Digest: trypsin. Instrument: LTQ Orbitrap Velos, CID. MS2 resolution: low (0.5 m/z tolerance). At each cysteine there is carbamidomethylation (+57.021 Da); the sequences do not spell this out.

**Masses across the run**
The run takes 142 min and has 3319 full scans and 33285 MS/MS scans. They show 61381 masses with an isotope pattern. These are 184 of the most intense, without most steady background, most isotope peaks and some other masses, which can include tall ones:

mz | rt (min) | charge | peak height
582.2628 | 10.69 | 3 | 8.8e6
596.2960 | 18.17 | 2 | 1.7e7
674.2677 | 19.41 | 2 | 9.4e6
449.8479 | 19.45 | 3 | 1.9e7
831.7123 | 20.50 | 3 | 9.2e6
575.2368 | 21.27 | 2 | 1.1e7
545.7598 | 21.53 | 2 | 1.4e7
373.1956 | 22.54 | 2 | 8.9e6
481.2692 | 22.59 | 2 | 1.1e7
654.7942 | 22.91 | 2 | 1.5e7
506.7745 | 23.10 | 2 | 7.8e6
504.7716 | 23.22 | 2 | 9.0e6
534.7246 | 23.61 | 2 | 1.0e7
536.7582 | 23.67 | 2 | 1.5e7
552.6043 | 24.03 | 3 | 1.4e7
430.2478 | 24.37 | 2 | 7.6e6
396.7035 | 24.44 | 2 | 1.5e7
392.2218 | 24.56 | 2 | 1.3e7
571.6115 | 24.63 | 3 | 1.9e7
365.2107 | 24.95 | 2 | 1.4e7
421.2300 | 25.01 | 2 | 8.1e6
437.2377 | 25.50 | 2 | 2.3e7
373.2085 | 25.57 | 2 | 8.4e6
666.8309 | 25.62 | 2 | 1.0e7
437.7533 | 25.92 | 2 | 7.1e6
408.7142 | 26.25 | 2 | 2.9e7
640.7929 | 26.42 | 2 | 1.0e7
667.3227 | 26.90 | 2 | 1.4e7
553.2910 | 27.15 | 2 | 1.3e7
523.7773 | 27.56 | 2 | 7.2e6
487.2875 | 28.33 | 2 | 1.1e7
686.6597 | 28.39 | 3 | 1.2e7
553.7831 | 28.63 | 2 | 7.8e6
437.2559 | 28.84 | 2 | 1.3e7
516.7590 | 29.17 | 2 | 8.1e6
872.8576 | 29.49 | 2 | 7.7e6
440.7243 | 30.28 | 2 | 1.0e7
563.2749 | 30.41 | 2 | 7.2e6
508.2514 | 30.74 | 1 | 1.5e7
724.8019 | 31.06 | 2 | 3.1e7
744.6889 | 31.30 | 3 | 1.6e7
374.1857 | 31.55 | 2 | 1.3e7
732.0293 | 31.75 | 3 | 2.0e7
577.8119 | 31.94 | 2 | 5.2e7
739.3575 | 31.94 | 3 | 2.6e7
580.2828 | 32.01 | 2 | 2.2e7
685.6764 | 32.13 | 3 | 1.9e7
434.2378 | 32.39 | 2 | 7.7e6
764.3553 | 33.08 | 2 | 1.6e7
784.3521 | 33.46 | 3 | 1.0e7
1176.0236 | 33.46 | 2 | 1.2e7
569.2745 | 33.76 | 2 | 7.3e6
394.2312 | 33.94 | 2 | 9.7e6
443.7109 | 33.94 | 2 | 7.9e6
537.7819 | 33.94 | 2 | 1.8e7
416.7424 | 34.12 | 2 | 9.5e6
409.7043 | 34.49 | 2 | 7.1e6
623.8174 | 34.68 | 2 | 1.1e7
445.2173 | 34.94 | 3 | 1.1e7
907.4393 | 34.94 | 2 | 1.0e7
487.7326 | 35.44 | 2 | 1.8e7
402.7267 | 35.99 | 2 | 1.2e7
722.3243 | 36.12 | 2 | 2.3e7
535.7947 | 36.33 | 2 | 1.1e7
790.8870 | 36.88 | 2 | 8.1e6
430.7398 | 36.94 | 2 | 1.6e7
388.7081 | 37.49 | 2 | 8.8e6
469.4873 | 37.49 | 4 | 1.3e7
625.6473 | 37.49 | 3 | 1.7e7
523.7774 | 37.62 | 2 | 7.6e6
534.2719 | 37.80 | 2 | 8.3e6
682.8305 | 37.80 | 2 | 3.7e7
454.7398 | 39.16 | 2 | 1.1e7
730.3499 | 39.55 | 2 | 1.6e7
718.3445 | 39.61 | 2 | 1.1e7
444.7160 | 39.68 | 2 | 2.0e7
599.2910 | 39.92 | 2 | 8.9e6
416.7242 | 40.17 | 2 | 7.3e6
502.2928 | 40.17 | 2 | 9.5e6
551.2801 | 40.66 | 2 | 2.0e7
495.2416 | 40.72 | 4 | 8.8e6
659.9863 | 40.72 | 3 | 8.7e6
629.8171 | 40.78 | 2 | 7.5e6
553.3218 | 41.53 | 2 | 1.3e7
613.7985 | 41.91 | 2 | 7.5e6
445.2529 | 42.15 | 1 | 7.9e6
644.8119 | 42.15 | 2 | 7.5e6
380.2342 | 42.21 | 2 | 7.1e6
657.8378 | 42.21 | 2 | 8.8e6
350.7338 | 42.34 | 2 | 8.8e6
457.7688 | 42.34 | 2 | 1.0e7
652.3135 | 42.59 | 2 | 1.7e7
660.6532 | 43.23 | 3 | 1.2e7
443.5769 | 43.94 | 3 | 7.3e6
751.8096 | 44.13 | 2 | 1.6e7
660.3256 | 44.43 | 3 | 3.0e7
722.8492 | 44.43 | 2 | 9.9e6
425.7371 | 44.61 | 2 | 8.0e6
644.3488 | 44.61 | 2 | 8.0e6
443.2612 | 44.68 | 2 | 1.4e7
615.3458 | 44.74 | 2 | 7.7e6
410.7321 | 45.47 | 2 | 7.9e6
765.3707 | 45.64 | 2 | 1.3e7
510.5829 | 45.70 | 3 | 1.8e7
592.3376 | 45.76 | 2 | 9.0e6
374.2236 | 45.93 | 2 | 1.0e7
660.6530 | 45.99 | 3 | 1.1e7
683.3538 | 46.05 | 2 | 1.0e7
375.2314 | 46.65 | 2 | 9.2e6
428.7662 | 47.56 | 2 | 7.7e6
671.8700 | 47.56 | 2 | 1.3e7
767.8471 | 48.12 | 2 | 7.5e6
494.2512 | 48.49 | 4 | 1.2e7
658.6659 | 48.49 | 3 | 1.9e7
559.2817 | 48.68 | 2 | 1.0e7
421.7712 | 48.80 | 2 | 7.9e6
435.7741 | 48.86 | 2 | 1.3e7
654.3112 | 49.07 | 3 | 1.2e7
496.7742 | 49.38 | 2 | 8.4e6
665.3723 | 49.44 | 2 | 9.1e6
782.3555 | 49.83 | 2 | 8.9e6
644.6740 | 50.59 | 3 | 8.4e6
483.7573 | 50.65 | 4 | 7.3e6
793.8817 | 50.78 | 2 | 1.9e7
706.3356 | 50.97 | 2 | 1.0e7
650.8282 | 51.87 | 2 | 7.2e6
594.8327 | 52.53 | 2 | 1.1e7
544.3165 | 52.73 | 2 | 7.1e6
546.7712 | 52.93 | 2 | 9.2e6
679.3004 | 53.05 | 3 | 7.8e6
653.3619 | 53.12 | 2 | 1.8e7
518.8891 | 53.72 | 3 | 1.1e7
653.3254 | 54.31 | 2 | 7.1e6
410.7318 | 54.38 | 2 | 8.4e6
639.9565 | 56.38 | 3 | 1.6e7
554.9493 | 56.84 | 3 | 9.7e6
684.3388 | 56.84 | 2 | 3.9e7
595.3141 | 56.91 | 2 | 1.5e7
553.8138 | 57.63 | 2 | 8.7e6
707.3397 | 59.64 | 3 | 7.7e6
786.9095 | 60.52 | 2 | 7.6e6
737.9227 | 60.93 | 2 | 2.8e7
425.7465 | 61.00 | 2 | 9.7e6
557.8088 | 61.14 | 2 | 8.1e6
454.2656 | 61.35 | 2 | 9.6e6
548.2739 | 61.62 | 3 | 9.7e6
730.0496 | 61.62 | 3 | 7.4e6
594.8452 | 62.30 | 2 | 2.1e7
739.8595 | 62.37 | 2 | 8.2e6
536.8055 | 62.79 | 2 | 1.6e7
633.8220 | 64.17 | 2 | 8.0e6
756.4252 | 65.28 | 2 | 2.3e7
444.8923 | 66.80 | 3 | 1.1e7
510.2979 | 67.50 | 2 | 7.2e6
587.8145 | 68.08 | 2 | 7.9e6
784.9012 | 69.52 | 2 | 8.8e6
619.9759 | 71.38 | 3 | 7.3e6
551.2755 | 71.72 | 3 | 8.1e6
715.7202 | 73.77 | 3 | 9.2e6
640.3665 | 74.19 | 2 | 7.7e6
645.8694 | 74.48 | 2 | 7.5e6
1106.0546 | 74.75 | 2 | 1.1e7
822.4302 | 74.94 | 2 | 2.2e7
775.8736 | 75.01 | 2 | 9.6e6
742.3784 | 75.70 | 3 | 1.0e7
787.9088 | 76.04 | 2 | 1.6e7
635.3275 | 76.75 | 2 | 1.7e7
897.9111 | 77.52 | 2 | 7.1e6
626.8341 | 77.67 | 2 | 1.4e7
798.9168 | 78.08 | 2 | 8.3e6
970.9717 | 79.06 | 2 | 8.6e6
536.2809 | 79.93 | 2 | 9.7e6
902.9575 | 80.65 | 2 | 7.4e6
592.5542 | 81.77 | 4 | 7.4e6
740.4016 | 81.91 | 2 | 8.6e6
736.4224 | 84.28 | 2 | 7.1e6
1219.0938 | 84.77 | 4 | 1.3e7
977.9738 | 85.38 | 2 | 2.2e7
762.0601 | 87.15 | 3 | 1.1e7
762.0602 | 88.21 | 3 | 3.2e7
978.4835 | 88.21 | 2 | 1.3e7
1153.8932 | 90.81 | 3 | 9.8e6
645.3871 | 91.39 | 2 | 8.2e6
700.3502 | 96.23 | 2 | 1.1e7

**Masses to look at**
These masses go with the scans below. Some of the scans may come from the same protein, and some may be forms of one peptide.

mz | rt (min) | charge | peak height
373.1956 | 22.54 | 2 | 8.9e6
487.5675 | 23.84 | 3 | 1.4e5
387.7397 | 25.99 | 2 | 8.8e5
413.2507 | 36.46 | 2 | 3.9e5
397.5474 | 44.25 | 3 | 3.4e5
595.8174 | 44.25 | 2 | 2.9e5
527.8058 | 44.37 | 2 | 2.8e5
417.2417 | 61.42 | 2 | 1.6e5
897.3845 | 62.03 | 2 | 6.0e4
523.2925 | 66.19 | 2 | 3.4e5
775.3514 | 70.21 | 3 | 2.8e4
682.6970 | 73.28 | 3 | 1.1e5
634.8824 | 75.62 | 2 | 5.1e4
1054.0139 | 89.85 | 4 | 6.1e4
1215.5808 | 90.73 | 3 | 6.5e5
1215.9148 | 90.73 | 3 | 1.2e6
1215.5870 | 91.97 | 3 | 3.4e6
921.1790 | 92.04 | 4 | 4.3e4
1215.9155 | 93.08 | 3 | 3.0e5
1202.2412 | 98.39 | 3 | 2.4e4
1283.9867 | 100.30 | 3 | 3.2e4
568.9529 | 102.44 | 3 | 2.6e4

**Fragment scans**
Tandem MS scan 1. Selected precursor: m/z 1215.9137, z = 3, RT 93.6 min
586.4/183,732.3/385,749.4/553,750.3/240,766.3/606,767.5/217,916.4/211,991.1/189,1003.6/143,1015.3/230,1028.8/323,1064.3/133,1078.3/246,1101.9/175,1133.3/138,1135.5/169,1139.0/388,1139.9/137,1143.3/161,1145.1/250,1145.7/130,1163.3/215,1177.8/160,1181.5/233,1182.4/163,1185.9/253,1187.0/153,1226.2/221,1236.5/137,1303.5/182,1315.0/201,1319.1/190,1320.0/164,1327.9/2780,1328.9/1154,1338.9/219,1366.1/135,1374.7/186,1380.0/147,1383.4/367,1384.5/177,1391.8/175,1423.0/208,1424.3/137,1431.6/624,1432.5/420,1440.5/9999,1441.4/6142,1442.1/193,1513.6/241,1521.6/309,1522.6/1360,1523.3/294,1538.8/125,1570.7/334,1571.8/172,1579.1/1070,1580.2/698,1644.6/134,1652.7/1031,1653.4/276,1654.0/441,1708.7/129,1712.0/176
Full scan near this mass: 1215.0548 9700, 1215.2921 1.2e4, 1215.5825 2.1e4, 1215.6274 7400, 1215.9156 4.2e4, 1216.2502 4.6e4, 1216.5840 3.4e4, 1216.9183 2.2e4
Peak identities:
mz,ion
749.4,b6-H2O
916.4,y10
1028.8,y19^2
1078.3,y20^2
1185.9,y22^2
1327.9,y25^2
1440.5,y27^2
1522.6,b27-NH3^2
1579.1,y29^2
1652.7,y30^2
Assignment: NVQFN[Deamidated]YPQPSVTDVTQN[Deamidated]SFHNYFGGSEIVVAGK 10%; else NVQFNYPQPSVTDVTQN[Deamidated]SFHNYFGGSEIVVAGK as its M+1 isotope 10%; else NVQFNYPQPSVTDVTQN[Deamidated]SFHN[Deamidated]YFGGSEIVVAGK 10%; else NVQFN[Deamidated]YPQPSVTDVTQNSFHN[Deamidated]YFGGSEIVVAGK 5%

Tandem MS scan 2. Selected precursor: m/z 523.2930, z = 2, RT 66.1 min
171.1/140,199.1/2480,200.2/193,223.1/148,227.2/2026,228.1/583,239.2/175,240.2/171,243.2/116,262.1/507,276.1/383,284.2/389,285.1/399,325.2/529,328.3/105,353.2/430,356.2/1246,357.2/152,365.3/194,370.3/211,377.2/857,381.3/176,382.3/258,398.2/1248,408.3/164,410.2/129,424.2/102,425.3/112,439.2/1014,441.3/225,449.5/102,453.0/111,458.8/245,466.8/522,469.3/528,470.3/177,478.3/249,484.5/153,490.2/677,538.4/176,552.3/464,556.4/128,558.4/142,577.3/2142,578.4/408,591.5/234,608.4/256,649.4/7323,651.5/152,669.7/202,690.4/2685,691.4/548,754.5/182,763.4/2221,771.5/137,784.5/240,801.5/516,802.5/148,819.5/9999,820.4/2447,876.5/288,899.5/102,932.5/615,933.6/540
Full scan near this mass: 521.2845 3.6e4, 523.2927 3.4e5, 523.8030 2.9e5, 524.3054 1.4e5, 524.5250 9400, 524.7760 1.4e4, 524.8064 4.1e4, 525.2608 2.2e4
Peak identities:
mz,ion
199.1,a2
227.2,b2
276.1,y2
356.2,b3
357.2,b3+i
377.2,y3
466.8,y8^2
690.4,y6
691.4,y6+i
801.5,y7-H2O
819.5,y7
820.4,y7+i
932.5,y8
Assignment: ILEALETEK 70%; else ILELAETEK 10%; else ILEAELTEK 5%

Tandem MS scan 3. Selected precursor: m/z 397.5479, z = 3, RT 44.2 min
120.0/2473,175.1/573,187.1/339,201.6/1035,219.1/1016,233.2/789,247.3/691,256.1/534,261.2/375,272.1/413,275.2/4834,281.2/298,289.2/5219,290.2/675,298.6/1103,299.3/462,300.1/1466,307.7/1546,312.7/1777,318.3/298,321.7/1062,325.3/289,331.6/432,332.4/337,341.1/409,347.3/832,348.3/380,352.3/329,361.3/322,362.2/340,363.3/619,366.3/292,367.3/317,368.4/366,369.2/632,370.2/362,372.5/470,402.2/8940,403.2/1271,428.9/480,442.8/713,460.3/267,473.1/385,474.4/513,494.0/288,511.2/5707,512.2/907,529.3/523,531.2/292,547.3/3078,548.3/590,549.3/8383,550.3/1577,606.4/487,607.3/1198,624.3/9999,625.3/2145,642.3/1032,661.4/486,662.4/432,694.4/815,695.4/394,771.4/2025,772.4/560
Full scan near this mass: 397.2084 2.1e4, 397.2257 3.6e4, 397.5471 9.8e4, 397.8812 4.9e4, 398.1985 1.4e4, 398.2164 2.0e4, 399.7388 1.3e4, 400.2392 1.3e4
Peak identities:
mz,ion
120.0,Imm-F
175.1,y1
201.6,y3^2
275.2,y4^2
289.2,y2
312.7,b5-H2O^2
321.7,b5^2
402.2,y3
403.2,y3+i
474.4,y7^2
511.2,b4-H2O
512.2,b4-H2O+i
529.3,b4
549.3,y4
550.3,y4+i
624.3,b5-H2O
625.3,b5-H2O+i
642.3,b5
771.4,b6-H2O
Assignment: ENRELFINR 99%

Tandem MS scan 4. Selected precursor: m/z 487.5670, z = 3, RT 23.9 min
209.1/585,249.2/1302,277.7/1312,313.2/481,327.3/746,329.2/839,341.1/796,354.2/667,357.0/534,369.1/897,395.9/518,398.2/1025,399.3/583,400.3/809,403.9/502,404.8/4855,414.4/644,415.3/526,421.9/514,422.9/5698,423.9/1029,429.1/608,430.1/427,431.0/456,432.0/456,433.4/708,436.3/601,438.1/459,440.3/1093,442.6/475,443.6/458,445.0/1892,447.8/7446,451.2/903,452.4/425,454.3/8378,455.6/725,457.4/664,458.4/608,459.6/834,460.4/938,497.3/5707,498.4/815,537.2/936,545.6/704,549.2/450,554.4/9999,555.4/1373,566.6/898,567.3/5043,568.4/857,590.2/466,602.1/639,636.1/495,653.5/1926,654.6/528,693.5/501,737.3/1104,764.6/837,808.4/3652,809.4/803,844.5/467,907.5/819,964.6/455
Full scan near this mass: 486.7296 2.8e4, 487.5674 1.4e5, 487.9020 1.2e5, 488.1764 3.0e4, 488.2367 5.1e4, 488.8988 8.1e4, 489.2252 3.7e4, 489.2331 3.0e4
Peak identities: none
Assignment: unassigned

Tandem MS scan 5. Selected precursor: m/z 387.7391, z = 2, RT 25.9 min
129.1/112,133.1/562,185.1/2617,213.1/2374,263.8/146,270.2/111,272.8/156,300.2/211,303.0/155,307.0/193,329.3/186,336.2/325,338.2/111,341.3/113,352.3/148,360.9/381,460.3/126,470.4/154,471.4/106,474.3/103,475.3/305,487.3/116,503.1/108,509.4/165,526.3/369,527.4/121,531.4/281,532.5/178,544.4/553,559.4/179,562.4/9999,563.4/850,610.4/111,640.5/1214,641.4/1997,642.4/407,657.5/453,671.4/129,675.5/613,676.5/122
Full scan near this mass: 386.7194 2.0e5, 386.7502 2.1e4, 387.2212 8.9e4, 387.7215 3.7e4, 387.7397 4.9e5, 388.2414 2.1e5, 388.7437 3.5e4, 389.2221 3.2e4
Peak identities:
mz,ion
185.1,a2
213.1,b2
300.2,b3
475.3,y4
544.4,y5-H2O
562.4,y5
563.4,y5+i
657.5,y6-H2O
675.5,y6
676.5,y6+i
Assignment: VLSTINK 60%

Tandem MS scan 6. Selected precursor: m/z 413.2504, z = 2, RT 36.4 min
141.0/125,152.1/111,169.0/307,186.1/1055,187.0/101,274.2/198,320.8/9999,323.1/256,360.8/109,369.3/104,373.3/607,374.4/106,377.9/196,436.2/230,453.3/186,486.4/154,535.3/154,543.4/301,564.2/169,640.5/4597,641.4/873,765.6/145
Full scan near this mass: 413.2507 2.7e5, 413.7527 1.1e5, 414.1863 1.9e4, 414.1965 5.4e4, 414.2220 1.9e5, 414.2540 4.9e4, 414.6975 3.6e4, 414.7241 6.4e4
Peak identities:
mz,ion
169.0,b2-NH3
186.1,b2
274.2,y2
320.8,y6^2
323.1,b4-NH3
373.3,y3
374.4,y3+i
436.2,b5-NH3
453.3,b5
543.4,y5
640.5,y6
641.4,y6+i
Assignment: ANPGLVVR 99%

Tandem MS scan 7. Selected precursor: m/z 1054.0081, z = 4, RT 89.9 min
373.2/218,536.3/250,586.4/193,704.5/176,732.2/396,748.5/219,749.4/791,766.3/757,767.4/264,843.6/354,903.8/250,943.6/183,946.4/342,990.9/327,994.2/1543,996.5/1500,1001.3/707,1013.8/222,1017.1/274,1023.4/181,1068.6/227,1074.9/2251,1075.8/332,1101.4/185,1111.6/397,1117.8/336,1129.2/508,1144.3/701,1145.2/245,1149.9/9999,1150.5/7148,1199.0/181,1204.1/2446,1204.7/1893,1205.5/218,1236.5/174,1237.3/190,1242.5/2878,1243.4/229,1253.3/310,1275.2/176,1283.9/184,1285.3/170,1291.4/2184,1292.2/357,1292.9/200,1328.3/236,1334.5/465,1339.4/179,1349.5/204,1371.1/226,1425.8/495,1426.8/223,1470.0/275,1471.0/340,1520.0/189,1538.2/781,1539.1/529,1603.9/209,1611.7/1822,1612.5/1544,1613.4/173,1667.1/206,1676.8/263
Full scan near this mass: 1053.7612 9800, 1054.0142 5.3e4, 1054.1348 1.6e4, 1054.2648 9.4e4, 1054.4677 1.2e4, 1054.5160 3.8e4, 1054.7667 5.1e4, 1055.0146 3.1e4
Peak identities:
mz,ion
373.2,y3
749.4,b6-NH3
766.3,b6
767.4,b6+i
843.6,y8
1074.9,y30^3
1149.9,y32^3
1204.7,y33^3
1242.5,y34^3
1291.4,b22^2 or y35^3
1611.7,y30^2
1676.8,b30-H2O^2
Assignment: NVQFNYPQPSVTDVTQN[Deamidated]SFHNYFGGSEIVVAGKVDPEK 35%; else NVQFNYPQPSVTDVTQNSFHN[Deamidated]YFGGSEIVVAGKVDPEK 15%; else NVQFNYPQPSVTDVTQ[Deamidated]NSFHNYFGGSEIVVAGKVDPEK 15%; else NVQFNYPQ[Deamidated]PSVTDVTQNSFHNYFGGSEIVVAGKVDPEK 5%

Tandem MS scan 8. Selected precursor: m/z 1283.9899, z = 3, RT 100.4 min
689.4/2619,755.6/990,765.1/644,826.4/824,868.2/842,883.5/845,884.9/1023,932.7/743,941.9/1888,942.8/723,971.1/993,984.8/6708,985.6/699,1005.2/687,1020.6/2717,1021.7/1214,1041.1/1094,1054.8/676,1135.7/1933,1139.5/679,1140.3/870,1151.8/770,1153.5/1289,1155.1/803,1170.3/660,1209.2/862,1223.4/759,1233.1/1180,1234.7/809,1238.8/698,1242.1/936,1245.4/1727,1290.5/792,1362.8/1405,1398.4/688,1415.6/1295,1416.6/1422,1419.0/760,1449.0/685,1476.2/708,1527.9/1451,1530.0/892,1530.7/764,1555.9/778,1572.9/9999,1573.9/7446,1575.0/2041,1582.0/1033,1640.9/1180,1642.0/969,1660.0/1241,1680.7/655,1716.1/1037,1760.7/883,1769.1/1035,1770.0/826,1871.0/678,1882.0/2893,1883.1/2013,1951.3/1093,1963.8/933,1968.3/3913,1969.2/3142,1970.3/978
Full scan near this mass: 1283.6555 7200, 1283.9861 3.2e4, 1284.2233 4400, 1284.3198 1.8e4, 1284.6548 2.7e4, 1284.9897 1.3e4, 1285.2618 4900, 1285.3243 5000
Peak identities:
mz,ion
689.4,y7
883.5,b8
932.7,b18-H2O^2
941.9,b18^2
984.8,y19^2
1020.6,y10
1021.7,y10+i
1041.1,y20^2
1135.7,y11
1139.5,b22^2
1153.5,b12
1234.7,y12
1362.8,y13
1415.6,b27^2
1527.9,b15
1555.9,y15-NH3
1572.9,y15
1573.9,y15+i
1640.9,b16
1642.0,b16+i
1680.7,y33-H2O^2
1769.1,b17
1770.0,b17+i
1871.0,y18
1882.0,b18
1883.1,b18+i
1968.3,y19
1969.2,y19+i
Assignment: GREEEPGQAGAAFQVLQLPQGLPIQVDSEDGVLSTGR as its M+1 isotope 80%

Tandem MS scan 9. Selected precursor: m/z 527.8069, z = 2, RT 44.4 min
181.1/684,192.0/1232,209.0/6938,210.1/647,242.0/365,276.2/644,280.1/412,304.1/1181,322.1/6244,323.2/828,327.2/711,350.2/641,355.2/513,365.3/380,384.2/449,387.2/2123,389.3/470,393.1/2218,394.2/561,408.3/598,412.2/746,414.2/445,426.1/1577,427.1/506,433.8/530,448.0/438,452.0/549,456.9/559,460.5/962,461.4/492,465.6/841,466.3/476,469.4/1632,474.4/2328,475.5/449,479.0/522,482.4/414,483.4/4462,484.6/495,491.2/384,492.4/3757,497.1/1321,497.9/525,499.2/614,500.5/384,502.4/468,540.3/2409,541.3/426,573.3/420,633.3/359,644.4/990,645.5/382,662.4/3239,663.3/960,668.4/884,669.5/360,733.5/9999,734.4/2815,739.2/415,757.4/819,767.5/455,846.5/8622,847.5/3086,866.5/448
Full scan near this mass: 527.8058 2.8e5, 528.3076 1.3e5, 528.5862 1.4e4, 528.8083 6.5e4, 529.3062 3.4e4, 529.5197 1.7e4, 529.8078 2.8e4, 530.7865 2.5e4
Peak identities:
mz,ion
181.1,a2
209.0,b2
304.1,b3-H2O
322.1,b3
387.2,y4
393.1,b4
394.2,b4+i
483.4,b9^2 or y9-H2O^2
492.4,y9^2
540.3,b5
541.3,b5+i
644.4,y6-H2O
645.5,y6-H2O+i
662.4,y6
663.3,y6+i
668.4,b6
669.5,b6+i
733.5,y7
734.4,y7+i
846.5,y8
847.5,y8+i
866.5,b8
Assignment: AHIAFKPTVA 99%

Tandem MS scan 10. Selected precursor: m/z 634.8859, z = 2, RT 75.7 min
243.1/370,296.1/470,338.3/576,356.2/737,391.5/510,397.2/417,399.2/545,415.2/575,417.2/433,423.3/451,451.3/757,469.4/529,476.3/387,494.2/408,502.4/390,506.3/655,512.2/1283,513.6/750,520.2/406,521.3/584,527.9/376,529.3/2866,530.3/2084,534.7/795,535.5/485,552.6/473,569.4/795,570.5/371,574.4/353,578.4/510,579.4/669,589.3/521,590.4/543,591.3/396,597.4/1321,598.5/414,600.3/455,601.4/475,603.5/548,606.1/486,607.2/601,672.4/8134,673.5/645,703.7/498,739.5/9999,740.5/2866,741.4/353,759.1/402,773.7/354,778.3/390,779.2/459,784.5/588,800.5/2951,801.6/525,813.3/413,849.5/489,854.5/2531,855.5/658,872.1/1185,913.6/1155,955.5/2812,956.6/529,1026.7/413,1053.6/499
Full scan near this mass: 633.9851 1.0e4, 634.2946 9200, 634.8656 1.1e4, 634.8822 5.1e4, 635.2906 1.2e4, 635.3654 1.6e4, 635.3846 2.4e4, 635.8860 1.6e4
Peak identities:
mz,ion
243.1,b2
338.3,b3-H2O
356.2,b3
451.3,b4-H2O
469.4,b4
476.3,y4
569.4,a5
579.4,b5-H2O
597.4,b5
598.5,b5+i
672.4,y6
673.5,y6+i
800.5,y7
801.6,y7+i
913.6,y8
1026.7,y9
Assignment: ELLLQPVTISR 75%

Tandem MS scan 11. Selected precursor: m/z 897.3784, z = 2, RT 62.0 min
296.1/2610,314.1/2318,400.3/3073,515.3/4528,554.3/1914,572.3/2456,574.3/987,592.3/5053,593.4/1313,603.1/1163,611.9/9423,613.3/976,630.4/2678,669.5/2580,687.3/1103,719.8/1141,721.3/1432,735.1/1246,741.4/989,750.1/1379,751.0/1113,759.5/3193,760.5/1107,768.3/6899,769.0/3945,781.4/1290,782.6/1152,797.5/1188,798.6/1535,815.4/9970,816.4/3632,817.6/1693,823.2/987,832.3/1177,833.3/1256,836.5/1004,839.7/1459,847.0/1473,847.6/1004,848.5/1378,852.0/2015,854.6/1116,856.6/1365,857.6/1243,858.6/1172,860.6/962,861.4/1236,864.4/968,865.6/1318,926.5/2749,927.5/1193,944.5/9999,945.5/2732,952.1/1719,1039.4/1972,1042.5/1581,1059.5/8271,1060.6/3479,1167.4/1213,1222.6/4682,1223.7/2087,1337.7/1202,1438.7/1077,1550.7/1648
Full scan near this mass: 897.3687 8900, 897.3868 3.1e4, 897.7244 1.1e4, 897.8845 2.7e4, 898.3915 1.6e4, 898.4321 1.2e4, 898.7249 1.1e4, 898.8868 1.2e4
Peak identities:
mz,ion
400.3,y3
515.3,y4
554.3,b5-H2O
572.3,b5
611.9,y10^2
613.3,y5-NH3
630.4,y5
669.5,y11^2
719.8,y12^2
741.4,y6-NH3
759.5,y13-H2O^2
768.3,y13^2
797.5,y7-H2O
815.4,y7
816.4,y7+i
832.3,b7-H2O
833.3,b7-NH3
944.5,y8
945.5,y8+i
1042.5,y9-NH3
1059.5,y9
1060.6,y9+i
1222.6,y10
1223.7,y10+i
1337.7,y11
1438.7,y12
1550.7,b13
Assignment: [Gln->pyro-Glu]-QFPTDYDEGQDDRPK 90%

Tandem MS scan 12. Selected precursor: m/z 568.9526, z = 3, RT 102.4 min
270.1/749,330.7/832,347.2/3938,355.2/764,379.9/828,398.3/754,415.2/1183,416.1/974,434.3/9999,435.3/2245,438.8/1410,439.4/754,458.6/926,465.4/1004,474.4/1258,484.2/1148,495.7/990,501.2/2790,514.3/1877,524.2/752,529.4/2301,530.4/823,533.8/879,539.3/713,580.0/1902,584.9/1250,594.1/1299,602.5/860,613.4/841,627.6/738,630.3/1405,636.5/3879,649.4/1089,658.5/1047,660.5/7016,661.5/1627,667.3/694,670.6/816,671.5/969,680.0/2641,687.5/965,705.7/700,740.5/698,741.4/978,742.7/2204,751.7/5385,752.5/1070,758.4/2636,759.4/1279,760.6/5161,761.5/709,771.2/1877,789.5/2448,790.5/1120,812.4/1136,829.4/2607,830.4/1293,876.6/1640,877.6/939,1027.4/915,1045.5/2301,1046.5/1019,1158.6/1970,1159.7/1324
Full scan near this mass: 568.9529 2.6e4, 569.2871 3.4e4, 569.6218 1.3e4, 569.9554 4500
Peak identities:
mz,ion
347.2,y3
355.2,b3-NH3
415.2,b8^2
434.3,y4
435.3,y4+i
438.8,y8^2
474.4,y9^2
484.2,b4-NH3
501.2,b4
514.3,b10-H2O^2
529.4,y5-H2O or y11-H2O^2
580.0,b11^2
627.6,b12-H2O^2
630.3,b5
636.5,b12^2
660.5,y6
661.5,y6+i
667.3,y13^2
680.0,b13^2
687.5,b6
740.5,b7-H2O
741.4,b7-NH3
751.7,y14-H2O^2
758.4,b7
759.4,b7+i
760.6,y14^2
771.2,b15-H2O^2
789.5,y7
790.5,y7+i
829.4,b8
830.4,b8+i
876.6,y8
877.6,y8+i
1027.4,b10-H2O
1045.5,b10
1046.5,b10+i
1158.6,b11
1159.7,b11+i
Assignment: ANWEEGAASELLSSLK 99%

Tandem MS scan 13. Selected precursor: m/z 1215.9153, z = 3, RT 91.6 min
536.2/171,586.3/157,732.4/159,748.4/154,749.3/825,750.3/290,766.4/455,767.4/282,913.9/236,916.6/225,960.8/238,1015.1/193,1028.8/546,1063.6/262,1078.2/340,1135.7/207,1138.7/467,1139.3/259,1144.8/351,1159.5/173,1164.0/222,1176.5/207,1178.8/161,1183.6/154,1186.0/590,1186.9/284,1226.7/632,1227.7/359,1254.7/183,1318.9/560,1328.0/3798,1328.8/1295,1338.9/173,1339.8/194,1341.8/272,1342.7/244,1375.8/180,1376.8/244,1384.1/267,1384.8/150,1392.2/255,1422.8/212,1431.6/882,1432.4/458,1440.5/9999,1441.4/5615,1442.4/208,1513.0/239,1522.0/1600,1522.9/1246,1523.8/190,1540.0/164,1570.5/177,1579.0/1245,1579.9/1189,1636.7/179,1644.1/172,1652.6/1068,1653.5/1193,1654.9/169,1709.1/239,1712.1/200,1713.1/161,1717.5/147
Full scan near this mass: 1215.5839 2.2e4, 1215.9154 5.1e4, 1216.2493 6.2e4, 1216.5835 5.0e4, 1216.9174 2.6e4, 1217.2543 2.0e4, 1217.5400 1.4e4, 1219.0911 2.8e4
Peak identities:
mz,ion
749.3,b6-NH3
750.3,b6-NH3+i
766.4,b6
767.4,b6+i
913.9,y17^2
916.6,y10
1028.8,y19^2
1063.6,y11
1078.2,y20^2
1135.7,y21^2
1176.5,b10
1186.0,y22^2
1226.7,y12
1227.7,y12+i
1328.0,y25^2
1341.8,y13
1342.7,y13+i
1376.8,b12
1392.2,y26^2
1422.8,b25^2
1431.6,y27-H2O^2
1440.5,y27^2
1579.0,y29^2 or b28-NH3^2
1652.6,y30^2
Assignment: NVQFNYPQ[Deamidated]PSVTDVTQNSFHN[Deamidated]YFGGSEIVVAGK 40%; else NVQFN[Deamidated]YPQPSVTDVTQNSFHN[Deamidated]YFGGSEIVVAGK 15%; else N[Deamidated]VQFNYPQPSVTDVTQNSFHN[Deamidated]YFGGSEIVVAGK 15%; else NVQFNYPQPSVTDVTQNSFHN[Deamidated]YFGGSEIVVAGK as its M+1 isotope 10%

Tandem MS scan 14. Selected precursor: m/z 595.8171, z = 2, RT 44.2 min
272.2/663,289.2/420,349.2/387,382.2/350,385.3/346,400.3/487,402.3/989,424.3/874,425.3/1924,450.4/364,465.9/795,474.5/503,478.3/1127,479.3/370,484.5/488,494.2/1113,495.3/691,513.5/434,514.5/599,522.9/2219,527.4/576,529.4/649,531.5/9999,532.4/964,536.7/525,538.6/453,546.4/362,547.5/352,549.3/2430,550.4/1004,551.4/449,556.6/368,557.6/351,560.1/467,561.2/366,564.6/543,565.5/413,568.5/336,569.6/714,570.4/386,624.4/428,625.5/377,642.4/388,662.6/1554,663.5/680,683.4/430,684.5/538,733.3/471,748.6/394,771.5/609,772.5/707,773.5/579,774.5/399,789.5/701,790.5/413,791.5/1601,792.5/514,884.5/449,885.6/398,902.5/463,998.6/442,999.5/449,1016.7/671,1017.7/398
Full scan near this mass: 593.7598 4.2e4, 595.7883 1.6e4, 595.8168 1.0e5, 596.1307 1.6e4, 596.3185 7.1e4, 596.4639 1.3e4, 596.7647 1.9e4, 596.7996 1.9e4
Same neutral mass as scan 3, at another charge and at about the same time. Recurring here: scan 3's b4, b5, y2, y3 and y4.
Peak identities:
mz,ion
272.2,y2-NH3
289.2,y2
382.2,b3-H2O
385.3,y3-NH3
400.3,b3
402.3,y3
529.4,b4
531.5,y8^2
549.3,y4
550.4,y4+i
624.4,b5-H2O
642.4,b5
662.6,y5
663.5,y5+i
771.5,b6-H2O
772.5,b6-NH3
789.5,b6
790.5,b6+i
791.5,y6
792.5,y6+i
884.5,b7-H2O
902.5,b7
998.6,b8-H2O
999.5,b8-NH3
1016.7,b8
1017.7,b8+i
Assignment: ENRELFINR 99%

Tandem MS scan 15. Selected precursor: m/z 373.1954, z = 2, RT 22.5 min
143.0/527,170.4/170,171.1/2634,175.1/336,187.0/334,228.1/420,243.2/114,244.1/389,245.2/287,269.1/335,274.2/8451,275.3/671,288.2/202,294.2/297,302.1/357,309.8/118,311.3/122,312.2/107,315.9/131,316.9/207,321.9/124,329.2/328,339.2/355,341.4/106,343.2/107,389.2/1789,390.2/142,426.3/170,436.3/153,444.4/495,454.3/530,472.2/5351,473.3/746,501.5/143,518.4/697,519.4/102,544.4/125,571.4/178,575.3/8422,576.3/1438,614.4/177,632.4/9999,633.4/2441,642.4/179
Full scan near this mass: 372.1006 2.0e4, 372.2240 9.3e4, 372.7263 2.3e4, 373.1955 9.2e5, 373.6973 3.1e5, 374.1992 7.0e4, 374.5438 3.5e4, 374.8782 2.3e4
Peak identities:
mz,ion
171.1,b2
228.1,b3
288.2,y6^2
316.9,y7^2
518.4,y5
519.4,y5+i
575.3,y6
576.3,y6+i
632.4,y7
633.4,y7+i
Assignment: LGGGGQEK 20%; else AVEDGVR 10%

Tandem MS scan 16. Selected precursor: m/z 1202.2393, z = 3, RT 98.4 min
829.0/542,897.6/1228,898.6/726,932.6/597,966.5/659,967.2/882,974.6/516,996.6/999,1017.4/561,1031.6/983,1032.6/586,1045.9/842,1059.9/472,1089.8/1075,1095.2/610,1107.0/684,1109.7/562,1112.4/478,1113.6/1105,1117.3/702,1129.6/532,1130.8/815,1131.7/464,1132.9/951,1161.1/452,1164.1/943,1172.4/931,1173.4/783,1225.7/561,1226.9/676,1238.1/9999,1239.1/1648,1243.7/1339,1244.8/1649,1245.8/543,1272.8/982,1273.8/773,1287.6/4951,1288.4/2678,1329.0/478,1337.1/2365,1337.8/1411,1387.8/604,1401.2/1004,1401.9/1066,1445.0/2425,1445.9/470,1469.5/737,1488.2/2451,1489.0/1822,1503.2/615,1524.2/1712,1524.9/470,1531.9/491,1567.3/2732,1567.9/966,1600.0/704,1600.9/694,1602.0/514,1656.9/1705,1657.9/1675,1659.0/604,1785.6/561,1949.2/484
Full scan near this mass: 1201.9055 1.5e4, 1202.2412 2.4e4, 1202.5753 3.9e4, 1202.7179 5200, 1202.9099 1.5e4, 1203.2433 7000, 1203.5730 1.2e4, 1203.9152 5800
Peak identities:
mz,ion
897.6,y7
898.6,y7+i
932.6,b9
967.2,y16^2
996.6,y8
1031.6,b10
1032.6,b10+i
1089.8,y19^2
1113.6,b11-NH3
1130.8,b11
1131.7,b11+i
1164.1,y32^3
1225.7,b12-H2O
1238.1,y22^2
1243.7,b12
1272.8,y10
1273.8,y10+i
1287.6,y23^2
1337.1,y24^2
1387.8,y11
1401.2,y25^2
1445.0,y26^2
1488.2,y27^2
1524.2,y28^2
1567.3,y29^2
1600.0,y13
1600.9,y13+i
1656.9,y14
1657.9,y14+i
Assignment: DGLWSASSQVVLPSSSAFQ[Deamidated]GPDDYLVCEVQHPK 85%

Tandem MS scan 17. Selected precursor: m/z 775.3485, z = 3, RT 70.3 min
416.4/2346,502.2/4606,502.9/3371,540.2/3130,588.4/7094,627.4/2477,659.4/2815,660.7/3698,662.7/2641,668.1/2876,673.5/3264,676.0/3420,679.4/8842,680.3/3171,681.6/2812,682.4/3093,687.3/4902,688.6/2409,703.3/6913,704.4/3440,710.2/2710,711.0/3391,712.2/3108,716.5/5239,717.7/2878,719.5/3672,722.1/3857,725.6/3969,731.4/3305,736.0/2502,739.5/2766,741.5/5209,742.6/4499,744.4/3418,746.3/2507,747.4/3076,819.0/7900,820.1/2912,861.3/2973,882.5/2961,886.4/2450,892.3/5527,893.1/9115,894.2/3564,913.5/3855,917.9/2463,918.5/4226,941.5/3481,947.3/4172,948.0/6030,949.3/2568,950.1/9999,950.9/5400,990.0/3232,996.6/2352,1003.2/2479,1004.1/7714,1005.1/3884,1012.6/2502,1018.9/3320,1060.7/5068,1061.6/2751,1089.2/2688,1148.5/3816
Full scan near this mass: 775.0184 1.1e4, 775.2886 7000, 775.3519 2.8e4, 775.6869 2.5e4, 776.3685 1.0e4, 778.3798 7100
Peak identities:
mz,ion
416.4,y7^2
540.2,b5
588.4,y11^2 or b17^3
660.7,b13^2
687.3,b6
719.5,y13^2
741.5,y21^3
744.4,b7
819.0,y16^2
886.4,b9
892.3,y17^2
947.3,b18^2
950.1,y18^2
1004.1,b19^2
1018.9,y19^2
1060.7,b20^2
1089.2,b21^2
1148.5,b11
Assignment: TGEHDFGAAFDGDGDRNMILGK as its M+1 isotope 80%; else TGEHDFGAAFDGDGDRN[Deamidated]MILGK 5%

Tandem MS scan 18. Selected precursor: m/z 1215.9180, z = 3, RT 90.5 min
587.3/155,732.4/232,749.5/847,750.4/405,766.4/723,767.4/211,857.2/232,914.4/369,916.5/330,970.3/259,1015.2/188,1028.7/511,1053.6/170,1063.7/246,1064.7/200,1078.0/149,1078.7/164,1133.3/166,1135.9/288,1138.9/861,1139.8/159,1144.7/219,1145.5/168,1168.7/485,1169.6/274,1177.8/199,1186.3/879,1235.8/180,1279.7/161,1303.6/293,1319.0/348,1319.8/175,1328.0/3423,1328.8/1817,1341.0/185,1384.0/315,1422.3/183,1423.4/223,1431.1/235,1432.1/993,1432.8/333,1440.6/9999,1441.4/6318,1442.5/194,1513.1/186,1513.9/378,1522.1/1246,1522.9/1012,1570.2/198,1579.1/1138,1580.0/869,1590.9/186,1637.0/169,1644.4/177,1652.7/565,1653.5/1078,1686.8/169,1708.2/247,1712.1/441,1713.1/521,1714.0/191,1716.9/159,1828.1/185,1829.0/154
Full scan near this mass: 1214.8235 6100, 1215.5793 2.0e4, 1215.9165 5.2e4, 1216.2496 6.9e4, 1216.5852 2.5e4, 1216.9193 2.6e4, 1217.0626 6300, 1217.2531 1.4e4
Peak identities:
mz,ion
749.5,b6-NH3
750.4,b6-NH3+i
766.4,b6
767.4,b6+i
857.2,y16^2
914.4,y17^2
916.5,y10
1063.7,y11
1064.7,y11+i
1138.9,y31-H2O^3
1186.3,y22^2
1328.0,y25^2
1432.1,y27-H2O^2 or y27-NH3^2
1440.6,y27^2
1579.1,y29^2
1652.7,y30^2
Assignment: NVQFNYPQPSVTDVTQN[Deamidated]SFHN[Deamidated]YFGGSEIVVAGK 70%

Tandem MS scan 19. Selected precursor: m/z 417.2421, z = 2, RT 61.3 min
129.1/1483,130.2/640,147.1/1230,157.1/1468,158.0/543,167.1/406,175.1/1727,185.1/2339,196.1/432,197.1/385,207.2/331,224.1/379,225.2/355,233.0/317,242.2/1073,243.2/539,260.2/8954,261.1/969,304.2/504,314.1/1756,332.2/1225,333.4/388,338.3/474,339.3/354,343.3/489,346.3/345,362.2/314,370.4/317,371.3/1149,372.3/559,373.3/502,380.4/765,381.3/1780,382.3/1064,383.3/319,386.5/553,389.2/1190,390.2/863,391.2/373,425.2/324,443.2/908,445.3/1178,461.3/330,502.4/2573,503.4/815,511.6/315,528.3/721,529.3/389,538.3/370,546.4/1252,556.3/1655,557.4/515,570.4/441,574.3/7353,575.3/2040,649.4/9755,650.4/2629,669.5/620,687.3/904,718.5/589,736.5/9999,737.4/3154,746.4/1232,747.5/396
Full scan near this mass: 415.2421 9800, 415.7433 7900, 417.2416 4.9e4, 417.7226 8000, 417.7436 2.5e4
Peak identities:
mz,ion
129.1,y1-H2O
147.1,y1
157.1,a2
167.1,b2-H2O
185.1,b2
242.2,y2-H2O
260.2,y2
304.2,a3
314.1,b3-H2O
332.2,b3
371.3,y3-H2O
389.2,y3
445.3,b4
502.4,y4
503.4,y4+i
546.4,a5
556.3,b5-H2O
557.4,b5-H2O+i
574.3,b5
575.3,b5+i
649.4,y5
650.4,y5+i
687.3,b6
718.5,y6-H2O
736.5,y6
737.4,y6+i
Assignment: PSFIEIK 90%

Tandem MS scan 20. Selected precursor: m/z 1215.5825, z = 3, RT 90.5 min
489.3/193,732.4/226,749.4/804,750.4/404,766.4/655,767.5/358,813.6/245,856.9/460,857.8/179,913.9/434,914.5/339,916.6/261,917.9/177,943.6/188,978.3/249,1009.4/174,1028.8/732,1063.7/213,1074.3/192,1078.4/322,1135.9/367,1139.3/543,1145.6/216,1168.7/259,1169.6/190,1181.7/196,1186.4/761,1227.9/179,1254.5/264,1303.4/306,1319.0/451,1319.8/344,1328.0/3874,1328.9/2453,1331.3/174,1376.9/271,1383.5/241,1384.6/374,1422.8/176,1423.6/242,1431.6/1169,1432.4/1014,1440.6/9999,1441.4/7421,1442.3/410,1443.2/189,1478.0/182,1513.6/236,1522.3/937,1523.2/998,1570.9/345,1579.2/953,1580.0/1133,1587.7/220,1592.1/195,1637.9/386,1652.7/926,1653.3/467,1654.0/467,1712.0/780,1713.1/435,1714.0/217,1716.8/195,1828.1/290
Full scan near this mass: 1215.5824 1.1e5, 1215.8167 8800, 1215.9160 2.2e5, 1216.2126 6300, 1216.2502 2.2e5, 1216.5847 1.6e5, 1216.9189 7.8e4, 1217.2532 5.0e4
Peak identities:
mz,ion
489.3,b4
749.4,b6-NH3
750.4,b6-NH3+i
766.4,b6
767.5,b6+i
813.6,y15^2
856.9,y16^2
913.9,y17^2
916.6,y10
978.3,y18^2
1028.8,y19^2
1063.7,y11
1186.4,y22^2
1328.0,y25^2
1384.6,b24-H2O^2
1431.6,y27-H2O^2 or y27-NH3^2
1440.6,y27^2
1579.2,y29^2
1652.7,y30^2
Assignment: NVQFNYPQPSVTDVTQNSFHN[Deamidated]YFGGSEIVVAGK 60%; else NVQFNYPQPSVTDVTQN[Deamidated]SFHNYFGGSEIVVAGK 20%

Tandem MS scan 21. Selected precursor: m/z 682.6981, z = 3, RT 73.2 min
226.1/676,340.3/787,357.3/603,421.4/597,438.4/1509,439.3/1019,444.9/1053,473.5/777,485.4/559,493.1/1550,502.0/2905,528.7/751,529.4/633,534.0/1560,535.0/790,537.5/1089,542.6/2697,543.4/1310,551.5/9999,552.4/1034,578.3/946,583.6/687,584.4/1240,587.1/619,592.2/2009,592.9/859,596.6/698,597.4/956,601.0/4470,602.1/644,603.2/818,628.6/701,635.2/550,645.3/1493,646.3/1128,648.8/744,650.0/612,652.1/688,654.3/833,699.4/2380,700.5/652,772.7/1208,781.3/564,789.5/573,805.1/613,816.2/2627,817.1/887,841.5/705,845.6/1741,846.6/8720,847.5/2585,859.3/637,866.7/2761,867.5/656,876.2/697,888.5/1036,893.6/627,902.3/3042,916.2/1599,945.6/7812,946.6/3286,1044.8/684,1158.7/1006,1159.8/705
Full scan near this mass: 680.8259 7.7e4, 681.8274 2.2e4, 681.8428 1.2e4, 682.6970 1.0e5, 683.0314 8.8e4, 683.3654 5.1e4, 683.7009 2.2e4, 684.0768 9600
Peak identities:
mz,ion
226.1,y2-H2O
340.3,y3-NH3
357.3,y3
438.4,b4
444.9,b8^2
473.5,y8^2
485.4,y4
502.0,b9^2
551.5,b10^2
584.4,y5
601.0,b11^2
645.3,b6-H2O
699.4,y6
700.5,y6+i
772.7,b14-H2O^2
781.3,b14^2
805.1,y14^2
845.6,b15^2
846.6,y7
847.5,y7+i
888.5,b8
902.3,b16^2
945.6,y8
946.6,y8+i
1044.8,y9
1158.7,y10
1159.8,y10+i
Assignment: VNHSPQPQNVVFDVQIPK 99%

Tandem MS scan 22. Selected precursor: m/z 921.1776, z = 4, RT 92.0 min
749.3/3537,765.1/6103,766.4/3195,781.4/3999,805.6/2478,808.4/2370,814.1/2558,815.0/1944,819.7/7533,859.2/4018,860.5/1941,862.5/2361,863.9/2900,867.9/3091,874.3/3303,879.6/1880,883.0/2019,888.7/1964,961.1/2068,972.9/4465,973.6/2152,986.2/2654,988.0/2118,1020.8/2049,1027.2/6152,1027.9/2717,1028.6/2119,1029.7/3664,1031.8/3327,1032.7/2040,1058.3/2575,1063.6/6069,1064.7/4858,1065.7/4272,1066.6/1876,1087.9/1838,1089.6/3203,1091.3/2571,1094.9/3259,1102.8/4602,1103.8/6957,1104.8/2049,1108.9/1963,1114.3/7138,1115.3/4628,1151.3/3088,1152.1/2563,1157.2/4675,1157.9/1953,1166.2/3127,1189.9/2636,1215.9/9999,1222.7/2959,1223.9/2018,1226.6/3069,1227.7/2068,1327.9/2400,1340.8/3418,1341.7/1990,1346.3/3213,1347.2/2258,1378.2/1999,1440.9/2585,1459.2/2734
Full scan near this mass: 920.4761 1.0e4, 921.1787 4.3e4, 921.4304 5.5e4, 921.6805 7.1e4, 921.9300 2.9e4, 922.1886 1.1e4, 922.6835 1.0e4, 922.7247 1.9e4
Peak identities:
mz,ion
766.4,b6
973.6,b8-H2O
986.2,b17^2
1027.9,y19^2
1029.7,b18^2
1063.6,y11
1064.7,y11+i
1102.8,b19^2
1157.2,y31^3
1226.6,y12
1227.7,y12+i
1340.8,y13
1341.7,y13+i
1346.3,y25^2
1440.9,b25^2
Assignment: NVQFNYPQPSVTDVTQNSFHNYFGGSEIVVAGK with a calcium ion in place of two protons (+37.947 Da) (unlocalised) 40%

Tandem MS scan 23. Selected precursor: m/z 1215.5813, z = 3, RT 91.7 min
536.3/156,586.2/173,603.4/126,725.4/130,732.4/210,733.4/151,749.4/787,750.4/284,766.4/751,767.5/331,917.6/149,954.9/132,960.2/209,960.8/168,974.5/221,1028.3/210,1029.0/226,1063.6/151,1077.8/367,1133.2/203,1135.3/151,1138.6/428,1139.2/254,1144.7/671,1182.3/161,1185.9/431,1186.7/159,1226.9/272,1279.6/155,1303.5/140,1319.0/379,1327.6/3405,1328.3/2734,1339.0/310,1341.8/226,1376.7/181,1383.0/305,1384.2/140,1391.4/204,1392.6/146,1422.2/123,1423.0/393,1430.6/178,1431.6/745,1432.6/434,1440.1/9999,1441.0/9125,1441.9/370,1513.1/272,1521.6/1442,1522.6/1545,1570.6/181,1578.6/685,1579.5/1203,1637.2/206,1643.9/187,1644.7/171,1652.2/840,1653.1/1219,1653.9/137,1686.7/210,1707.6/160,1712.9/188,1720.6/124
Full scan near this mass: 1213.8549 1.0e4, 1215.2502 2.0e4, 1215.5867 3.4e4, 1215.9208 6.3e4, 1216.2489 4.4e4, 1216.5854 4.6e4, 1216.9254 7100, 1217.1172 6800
Peak identities:
mz,ion
749.4,b6-NH3
750.4,b6-NH3+i
766.4,b6
767.5,b6+i
974.5,b8-NH3
1327.6,y25^2
1341.8,y13
1440.1,y27^2
1652.2,y30^2
Assignment: NVQFNYPQPSVTDVTQNSFHN[Deamidated]YFGGSEIVVAGK 85%; else NVQFNYPQPSVTDVTQN[Deamidated]SFHNYFGGSEIVVAGK 5%

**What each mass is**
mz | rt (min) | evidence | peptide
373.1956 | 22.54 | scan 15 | LGGGGQEK (only a guess)
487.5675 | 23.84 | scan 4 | no label
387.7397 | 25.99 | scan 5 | VLSTINK (uncertain)
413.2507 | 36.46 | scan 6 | ANPGLVVR
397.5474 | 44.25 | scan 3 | ENRELFINR
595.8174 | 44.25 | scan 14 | ENRELFINR
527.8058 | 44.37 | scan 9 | AHIAFKPTVA
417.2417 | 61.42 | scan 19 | PSFIEIK
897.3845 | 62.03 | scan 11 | [Gln->pyro-Glu]-QFPTDYDEGQDDRPK
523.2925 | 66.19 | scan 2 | ILEALETEK (uncertain)
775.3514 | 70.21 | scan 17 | TGEHDFGAAFDGDGDRNMILGK as its M+1 isotope (uncertain)
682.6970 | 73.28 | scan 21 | VNHSPQPQNVVFDVQIPK
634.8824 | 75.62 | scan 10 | ELLLQPVTISR (uncertain)
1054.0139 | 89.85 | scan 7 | NVQFNYPQPSVTDVTQN[Deamidated]SFHNYFGGSEIVVAGKVDPEK (only a guess)
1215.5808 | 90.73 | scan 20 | NVQFNYPQPSVTDVTQNSFHN[Deamidated]YFGGSEIVVAGK (uncertain)
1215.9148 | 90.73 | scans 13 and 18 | NVQFNYPQPSVTDVTQN[Deamidated]SFHN[Deamidated]YFGGSEIVVAGK (uncertain)
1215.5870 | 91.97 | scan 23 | NVQFNYPQPSVTDVTQNSFHN[Deamidated]YFGGSEIVVAGK (site uncertain)
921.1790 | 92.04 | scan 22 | NVQFNYPQPSVTDVTQNSFHNYFGGSEIVVAGK with a calcium ion in place of two protons (+37.947 Da); the site is not settled (only a guess)
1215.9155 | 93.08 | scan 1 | NVQFN[Deamidated]YPQPSVTDVTQN[Deamidated]SFHNYFGGSEIVVAGK (only a guess)
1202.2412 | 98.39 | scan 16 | DGLWSASSQVVLPSSSAFQ[Deamidated]GPDDYLVCEVQHPK
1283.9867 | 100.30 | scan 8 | GREEEPGQAGAAFQVLQLPQGLPIQVDSEDGVLSTGR as its M+1 isotope (uncertain)
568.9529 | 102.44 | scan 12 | ANWEEGAASELLSSLK